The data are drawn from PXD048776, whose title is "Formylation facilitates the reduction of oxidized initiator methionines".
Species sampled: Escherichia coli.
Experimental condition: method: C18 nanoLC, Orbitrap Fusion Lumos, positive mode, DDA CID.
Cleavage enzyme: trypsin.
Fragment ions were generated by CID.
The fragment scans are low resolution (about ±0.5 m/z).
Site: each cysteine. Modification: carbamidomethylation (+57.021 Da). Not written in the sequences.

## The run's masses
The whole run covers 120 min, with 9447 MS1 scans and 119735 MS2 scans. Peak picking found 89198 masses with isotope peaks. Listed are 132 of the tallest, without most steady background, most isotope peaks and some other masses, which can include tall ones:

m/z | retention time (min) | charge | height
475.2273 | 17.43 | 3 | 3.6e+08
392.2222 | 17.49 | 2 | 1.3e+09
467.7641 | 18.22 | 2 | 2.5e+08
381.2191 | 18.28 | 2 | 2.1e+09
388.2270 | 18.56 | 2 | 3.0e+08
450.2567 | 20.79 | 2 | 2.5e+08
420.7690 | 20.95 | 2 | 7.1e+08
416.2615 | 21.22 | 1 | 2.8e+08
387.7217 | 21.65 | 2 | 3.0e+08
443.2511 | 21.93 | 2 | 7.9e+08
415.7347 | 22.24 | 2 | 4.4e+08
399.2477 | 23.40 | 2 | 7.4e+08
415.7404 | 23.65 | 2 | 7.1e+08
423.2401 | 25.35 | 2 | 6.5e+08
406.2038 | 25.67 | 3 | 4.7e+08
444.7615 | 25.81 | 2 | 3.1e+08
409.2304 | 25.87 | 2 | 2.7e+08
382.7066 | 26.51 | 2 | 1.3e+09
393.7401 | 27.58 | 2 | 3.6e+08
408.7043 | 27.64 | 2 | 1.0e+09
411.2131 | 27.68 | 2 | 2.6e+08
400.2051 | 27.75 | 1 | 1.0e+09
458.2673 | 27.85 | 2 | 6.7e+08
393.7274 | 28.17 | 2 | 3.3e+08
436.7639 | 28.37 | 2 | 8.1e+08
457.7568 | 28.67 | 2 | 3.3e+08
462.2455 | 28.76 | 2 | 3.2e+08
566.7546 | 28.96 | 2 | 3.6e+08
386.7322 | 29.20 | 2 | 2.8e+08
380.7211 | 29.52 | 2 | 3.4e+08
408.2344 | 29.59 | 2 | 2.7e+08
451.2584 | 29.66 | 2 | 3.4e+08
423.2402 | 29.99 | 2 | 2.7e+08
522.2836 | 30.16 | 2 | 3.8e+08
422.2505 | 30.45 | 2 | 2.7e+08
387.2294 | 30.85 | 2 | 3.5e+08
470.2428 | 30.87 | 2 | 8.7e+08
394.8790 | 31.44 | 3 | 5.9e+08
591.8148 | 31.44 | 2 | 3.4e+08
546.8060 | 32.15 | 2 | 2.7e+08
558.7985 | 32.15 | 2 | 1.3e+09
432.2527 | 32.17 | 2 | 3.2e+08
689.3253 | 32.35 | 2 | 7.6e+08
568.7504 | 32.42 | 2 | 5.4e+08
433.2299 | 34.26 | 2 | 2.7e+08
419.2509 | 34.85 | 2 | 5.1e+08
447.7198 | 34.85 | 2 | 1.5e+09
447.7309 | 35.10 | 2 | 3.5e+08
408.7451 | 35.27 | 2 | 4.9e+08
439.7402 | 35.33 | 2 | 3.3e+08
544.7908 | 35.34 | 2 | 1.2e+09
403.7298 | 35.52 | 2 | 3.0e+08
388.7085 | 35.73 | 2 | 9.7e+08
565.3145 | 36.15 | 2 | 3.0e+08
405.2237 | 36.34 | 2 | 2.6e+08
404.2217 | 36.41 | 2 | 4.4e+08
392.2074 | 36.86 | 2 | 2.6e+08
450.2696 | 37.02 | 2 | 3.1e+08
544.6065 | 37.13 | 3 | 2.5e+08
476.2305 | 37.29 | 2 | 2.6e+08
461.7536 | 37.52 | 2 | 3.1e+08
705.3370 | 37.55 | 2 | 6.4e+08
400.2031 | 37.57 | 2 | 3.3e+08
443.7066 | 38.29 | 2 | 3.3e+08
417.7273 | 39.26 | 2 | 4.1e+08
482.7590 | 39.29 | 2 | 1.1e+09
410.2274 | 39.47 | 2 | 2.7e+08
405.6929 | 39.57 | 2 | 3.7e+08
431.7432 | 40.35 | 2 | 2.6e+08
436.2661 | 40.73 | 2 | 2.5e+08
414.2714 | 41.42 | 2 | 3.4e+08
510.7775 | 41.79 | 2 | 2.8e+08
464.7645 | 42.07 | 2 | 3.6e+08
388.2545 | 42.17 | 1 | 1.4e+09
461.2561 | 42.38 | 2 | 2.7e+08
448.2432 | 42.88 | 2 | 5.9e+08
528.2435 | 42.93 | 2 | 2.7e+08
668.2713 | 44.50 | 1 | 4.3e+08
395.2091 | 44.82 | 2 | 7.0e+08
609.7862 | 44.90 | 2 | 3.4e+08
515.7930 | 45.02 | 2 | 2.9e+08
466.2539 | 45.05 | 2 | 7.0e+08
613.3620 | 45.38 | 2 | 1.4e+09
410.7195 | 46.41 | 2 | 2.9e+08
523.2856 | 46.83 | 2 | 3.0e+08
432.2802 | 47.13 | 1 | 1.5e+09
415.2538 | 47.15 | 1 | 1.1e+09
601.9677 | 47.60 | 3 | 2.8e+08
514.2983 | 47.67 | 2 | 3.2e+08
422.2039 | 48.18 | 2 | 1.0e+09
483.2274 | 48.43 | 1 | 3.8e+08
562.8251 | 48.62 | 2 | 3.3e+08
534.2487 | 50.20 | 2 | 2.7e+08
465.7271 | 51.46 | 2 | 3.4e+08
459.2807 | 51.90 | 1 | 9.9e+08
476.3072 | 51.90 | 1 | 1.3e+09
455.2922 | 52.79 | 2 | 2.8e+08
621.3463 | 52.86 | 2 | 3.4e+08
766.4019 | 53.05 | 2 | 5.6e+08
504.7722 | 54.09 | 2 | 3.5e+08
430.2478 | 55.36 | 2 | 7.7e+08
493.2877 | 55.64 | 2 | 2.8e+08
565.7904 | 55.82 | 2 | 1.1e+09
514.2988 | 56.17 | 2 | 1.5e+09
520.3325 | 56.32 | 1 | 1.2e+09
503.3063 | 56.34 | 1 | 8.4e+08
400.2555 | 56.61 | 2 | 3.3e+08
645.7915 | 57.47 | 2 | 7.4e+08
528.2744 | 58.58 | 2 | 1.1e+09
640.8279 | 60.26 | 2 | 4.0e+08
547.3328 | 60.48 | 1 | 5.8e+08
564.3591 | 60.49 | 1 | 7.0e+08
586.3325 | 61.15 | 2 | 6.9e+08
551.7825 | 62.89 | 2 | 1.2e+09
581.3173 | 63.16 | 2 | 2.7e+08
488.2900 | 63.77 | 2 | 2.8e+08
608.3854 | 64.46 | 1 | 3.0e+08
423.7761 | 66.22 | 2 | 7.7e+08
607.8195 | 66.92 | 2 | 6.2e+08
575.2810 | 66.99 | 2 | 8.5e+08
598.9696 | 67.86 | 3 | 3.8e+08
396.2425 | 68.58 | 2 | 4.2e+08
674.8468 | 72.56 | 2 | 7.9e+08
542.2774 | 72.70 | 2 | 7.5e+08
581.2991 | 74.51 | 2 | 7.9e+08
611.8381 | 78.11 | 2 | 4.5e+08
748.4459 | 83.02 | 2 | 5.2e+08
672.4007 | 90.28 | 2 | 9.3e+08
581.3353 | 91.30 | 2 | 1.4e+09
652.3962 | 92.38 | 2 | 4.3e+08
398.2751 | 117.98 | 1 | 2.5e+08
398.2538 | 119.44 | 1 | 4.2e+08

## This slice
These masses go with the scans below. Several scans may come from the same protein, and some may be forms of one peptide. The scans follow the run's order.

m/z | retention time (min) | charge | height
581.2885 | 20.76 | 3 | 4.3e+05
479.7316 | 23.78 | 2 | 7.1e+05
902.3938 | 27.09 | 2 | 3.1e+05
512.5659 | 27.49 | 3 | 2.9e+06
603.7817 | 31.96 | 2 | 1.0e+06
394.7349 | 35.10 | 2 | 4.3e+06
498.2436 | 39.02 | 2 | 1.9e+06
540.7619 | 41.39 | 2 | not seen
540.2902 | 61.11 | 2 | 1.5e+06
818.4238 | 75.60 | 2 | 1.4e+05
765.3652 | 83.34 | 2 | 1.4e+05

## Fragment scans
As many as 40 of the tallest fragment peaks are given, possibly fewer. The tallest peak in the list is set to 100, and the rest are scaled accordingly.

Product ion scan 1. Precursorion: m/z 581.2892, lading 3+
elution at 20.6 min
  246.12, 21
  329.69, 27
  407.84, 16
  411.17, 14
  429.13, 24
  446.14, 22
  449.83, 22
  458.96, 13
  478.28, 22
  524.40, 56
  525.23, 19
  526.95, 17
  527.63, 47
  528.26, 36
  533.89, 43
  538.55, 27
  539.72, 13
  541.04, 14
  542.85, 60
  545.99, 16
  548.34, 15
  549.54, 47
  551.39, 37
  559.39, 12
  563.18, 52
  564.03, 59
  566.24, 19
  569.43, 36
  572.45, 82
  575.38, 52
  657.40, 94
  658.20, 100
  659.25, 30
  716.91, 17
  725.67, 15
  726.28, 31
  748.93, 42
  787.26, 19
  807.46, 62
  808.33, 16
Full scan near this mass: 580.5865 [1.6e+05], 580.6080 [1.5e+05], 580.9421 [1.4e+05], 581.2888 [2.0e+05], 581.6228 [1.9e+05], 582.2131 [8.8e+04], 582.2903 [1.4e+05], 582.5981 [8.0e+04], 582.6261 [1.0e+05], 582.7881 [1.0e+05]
Best match: KYHPDVSKEPDAEAR (99%)
From: Curved DNA-binding protein (cbpA, P36659)
Interpreted peaks: {"658.20": "y6", "657.40": "y12++", "807.46": "y14++", "542.85": "b9++", "575.38": "prec-H2O+++", "748.93": "b13++", "551.39": "y10++", "726.28": "y13++", "659.25": "y6 iso1", "329.69": "y6++", "429.13": "b3", "478.28": "b8++", "446.14": "y4", "246.12": "y2", "787.26": "y7", "716.91": "y13-H2O++", "411.17": "b3-H2O"}

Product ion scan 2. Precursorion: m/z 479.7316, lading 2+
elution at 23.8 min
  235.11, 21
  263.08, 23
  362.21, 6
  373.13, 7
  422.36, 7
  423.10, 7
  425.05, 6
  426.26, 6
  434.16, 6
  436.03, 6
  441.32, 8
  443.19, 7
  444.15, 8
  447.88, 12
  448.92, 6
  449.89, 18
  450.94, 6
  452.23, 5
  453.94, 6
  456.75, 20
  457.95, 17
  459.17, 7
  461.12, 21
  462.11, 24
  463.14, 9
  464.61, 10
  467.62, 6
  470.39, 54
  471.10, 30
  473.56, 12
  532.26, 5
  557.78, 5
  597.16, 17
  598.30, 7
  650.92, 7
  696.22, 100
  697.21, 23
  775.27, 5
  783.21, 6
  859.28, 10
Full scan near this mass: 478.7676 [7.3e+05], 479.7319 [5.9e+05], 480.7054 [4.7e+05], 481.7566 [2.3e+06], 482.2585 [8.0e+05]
Best match: VYVM[+31.9898]SEAK (90%)
From: Multidrug efflux pump subunit AcrB (acrB, P31224)
Interpreted peaks: {"696.22": "y6", "470.39": "prec-H2O++", "697.21": "y6 iso1", "263.08": "b2", "235.11": "a2", "597.16": "y5", "859.28": "y7", "598.30": "y5 iso1", "434.16": "y4", "362.21": "b3"}

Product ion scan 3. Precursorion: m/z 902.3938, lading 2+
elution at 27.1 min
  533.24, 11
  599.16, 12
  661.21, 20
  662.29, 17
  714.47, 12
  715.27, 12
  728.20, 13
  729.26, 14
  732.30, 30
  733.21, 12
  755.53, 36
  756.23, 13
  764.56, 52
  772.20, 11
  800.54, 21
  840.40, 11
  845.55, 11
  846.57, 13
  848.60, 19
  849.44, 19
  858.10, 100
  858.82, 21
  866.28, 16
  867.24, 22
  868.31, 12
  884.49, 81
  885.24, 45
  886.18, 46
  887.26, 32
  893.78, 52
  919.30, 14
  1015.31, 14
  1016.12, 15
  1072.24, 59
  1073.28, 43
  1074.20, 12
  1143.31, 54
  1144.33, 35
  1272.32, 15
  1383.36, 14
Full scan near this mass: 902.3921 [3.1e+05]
Best match: unassigned

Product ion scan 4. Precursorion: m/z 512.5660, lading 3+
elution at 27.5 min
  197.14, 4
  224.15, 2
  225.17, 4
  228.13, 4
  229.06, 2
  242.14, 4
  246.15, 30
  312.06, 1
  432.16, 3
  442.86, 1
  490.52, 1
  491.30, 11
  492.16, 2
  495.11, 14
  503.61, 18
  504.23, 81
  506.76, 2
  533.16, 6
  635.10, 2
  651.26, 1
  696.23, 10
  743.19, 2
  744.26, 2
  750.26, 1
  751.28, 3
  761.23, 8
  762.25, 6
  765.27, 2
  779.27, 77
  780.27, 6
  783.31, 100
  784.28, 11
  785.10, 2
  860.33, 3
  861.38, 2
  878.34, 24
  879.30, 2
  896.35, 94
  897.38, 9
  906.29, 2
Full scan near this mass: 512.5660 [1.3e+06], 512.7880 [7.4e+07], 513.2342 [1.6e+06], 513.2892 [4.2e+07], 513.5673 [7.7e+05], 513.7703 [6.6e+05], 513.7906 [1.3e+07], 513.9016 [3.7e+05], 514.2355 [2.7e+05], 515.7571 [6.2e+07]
Best match: RAEYDQM[+15.9949]WQHR (90%)
From: Curved DNA-binding protein (cbpA, P36659)
Interpreted peaks: {"228.13": "b2", "506.76": "prec-H2O+++", "635.10": "b5"}

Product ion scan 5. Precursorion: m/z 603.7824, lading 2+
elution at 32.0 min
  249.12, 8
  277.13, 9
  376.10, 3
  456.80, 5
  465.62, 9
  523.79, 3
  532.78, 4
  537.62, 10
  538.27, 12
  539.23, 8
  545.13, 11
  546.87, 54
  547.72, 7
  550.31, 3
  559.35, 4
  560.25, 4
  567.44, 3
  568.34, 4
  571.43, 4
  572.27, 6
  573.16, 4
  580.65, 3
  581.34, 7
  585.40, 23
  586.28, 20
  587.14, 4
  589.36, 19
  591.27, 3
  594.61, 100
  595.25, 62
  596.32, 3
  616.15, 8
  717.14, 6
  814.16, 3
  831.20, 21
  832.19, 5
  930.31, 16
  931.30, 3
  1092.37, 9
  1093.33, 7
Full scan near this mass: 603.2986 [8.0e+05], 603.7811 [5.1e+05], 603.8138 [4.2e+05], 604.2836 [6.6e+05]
Best match: YLVNTAGM[+15.9949]HAN (95%)
From: Alpha-ketoglutarate permease (kgtP, P0AEX3)
Interpreted peaks: {"594.61": "prec-H2O++", "831.20": "y8", "930.31": "y9", "545.13": "y5", "537.62": "b10++", "277.13": "b2", "465.62": "y9++", "249.12": "a2", "616.15": "y6", "717.14": "y7", "832.19": "y8 iso1", "376.10": "b3", "931.30": "y9 iso1", "591.27": "b5", "814.16": "y8-NH3"}

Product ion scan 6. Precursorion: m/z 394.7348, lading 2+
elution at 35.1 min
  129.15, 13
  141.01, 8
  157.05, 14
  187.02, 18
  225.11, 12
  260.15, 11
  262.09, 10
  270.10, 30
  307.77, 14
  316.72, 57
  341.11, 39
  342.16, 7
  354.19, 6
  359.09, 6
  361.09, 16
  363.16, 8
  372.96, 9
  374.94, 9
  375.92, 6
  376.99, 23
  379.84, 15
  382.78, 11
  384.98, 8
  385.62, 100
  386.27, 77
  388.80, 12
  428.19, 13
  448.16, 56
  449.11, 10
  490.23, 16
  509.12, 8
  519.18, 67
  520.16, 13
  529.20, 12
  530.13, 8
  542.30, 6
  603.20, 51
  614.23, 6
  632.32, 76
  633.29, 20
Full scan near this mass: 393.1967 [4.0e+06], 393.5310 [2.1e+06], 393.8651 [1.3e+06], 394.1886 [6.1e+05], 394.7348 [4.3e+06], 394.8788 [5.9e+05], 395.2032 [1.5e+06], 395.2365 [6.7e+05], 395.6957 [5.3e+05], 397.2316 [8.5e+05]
Best match: RAATEIK (20%); or RGESVIK (15%)
Another sequence also explains some of the peaks.
From: TciA/TerB-like protein (ECs_2190, A0A0X8RB37), if the peptide is right
Interpreted peaks (best match): {"385.62": "prec-H2O++", "632.32": "y6", "316.72": "y6++", "633.29": "y6 iso1", "490.23": "y4", "129.15": "a1 or y1-H2O", "529.20": "b5", "260.15": "y2"}

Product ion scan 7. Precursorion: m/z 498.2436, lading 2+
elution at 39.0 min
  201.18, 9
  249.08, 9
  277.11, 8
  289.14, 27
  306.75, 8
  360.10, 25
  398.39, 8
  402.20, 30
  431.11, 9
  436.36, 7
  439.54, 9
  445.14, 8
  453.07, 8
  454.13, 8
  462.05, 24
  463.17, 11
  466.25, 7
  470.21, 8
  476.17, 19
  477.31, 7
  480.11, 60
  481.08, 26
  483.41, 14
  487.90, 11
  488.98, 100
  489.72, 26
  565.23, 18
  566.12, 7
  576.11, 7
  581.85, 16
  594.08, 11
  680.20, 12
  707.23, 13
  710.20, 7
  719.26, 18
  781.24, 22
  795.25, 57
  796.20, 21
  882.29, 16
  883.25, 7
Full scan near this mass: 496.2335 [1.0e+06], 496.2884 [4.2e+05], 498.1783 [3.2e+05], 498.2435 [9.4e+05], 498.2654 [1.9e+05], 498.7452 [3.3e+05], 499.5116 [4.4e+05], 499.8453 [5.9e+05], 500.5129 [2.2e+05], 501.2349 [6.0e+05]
Best match: LSDDYIGGR (99%)
From: Putative beta-xylosidase (yagH, P77713)
Interpreted peaks: {"488.98": "prec-H2O++", "795.25": "y7", "402.20": "y4", "289.14": "y3", "796.20": "y7 iso1", "565.23": "y5", "882.29": "y8", "707.23": "b6", "680.20": "y6", "594.08": "b5", "201.18": "b2", "431.11": "b4", "398.39": "y7++", "883.25": "y8 iso1", "576.11": "b5-H2O"}

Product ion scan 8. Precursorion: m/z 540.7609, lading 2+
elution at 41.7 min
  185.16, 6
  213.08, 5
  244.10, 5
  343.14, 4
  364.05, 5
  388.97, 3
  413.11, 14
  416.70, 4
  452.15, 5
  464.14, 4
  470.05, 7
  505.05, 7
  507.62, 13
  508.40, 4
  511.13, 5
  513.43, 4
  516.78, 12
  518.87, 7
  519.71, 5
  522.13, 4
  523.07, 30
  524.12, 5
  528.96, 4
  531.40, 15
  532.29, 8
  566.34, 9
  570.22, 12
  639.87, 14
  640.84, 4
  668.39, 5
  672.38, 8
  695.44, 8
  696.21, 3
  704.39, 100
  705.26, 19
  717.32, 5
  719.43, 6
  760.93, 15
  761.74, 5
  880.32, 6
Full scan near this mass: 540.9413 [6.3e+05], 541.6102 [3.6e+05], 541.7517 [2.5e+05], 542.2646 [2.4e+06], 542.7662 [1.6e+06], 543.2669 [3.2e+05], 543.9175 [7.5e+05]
Best match: AEM[+31.9898]FPAQVR (40%)
From: Alpha-ketoglutarate permease (kgtP, P0AEX3), if the peptide is right
Interpreted peaks: {"531.40": "prec-H2O++", "570.22": "y5", "880.32": "y7", "717.32": "y6", "511.13": "b4", "364.05": "b3"}

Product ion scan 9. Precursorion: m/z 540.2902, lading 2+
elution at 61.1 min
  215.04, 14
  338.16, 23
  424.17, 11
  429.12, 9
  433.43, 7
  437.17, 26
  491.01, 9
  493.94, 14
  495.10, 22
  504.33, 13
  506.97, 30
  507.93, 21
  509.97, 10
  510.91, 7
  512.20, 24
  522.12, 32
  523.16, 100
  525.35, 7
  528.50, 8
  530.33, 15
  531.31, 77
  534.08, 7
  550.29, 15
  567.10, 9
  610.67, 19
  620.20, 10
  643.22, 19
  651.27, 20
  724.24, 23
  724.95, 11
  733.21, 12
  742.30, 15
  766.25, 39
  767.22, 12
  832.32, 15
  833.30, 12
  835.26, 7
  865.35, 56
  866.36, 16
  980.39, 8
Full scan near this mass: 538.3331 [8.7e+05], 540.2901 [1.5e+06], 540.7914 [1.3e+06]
Best match: VDVDTLVYR (99%)
From: Putative beta-xylosidase (yagH, P77713)
Interpreted peaks: {"531.31": "prec-H2O++", "865.35": "y7", "766.25": "y6", "437.17": "y3", "512.20": "b5-H2O", "724.24": "b7-H2O", "338.16": "y2", "651.27": "y5", "643.22": "b6", "866.36": "y7 iso1", "550.29": "y4", "742.30": "b7", "215.04": "b2", "767.22": "y6 iso1", "429.12": "b4", "980.39": "y8", "433.43": "y7++"}

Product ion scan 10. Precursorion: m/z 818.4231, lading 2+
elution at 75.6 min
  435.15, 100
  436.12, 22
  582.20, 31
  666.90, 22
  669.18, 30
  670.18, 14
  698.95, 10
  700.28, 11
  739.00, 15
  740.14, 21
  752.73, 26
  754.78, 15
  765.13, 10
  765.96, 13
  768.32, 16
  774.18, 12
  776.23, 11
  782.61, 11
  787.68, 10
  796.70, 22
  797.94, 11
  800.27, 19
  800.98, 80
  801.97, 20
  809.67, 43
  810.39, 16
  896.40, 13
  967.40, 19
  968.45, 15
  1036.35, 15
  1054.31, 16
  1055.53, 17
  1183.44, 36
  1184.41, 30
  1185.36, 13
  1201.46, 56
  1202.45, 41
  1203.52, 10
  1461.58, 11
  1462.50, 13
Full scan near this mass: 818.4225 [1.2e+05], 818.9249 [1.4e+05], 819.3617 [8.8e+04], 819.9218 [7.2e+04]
Best match: VLEEALLQASM[+15.9949]PYR (90%)
From: DNA helicase II (uvrD, P03018)
Interpreted peaks: {"435.15": "y3", "1201.46": "b11", "809.67": "prec-H2O++", "1202.45": "b11 iso1", "1183.44": "b11-H2O", "582.20": "y4", "1184.41": "b11-H2O iso1", "669.18": "y5", "436.12": "y3 iso1", "740.14": "y6", "967.40": "b9", "1054.31": "b10", "768.32": "b7", "968.45": "b9 iso1", "1036.35": "b10-H2O", "670.18": "y5 iso1", "896.40": "b8", "1461.58": "b13"}

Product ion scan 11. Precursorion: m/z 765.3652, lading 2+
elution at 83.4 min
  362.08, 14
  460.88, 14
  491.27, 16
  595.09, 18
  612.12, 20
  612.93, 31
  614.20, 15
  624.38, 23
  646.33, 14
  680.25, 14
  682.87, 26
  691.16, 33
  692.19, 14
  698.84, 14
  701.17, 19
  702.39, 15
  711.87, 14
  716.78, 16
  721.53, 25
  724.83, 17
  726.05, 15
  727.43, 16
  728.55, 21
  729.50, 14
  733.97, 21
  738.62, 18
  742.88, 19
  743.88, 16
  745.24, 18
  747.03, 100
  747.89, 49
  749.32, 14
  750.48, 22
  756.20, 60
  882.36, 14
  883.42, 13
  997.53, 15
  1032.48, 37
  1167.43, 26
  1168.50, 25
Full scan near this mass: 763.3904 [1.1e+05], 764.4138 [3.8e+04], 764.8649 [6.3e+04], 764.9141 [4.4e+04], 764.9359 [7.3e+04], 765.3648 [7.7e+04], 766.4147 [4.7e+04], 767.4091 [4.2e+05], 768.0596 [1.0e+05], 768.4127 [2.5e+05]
Best match: unknown

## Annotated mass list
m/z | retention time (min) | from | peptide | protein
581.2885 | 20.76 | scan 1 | KYHPDVSKEPDAEAR | cbpA
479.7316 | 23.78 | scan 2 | VYVM[+31.9898]SEAK | acrB
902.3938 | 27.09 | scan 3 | unlabelled | -
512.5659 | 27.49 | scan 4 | RAEYDQM[+15.9949]WQHR | cbpA
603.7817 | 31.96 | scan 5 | YLVNTAGM[+15.9949]HAN | kgtP
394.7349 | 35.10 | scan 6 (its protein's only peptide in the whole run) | RAATEIK (only a guess) | TciA/TerB-like protein (A0A0X8RB37), if the peptide is right (rests on one peptide)
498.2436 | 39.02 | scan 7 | LSDDYIGGR | yagH
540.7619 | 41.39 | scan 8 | AEM[+31.9898]FPAQVR (only a guess) | kgtP, if the peptide is right
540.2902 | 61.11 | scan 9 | VDVDTLVYR | yagH
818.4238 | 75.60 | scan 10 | VLEEALLQASM[+15.9949]PYR | uvrD
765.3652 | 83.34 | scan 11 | unlabelled | -

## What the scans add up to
- Scans 1 and 4: 2 peptides of Curved DNA-binding protein (cbpA, P36659). These scans cover residues 31-45 and 62-72 of its 306 residues.
- Scans 7 and 9: 2 peptides of Putative beta-xylosidase (yagH, P77713). These scans cover residues 466-474 and 496-504 of its 536 residues.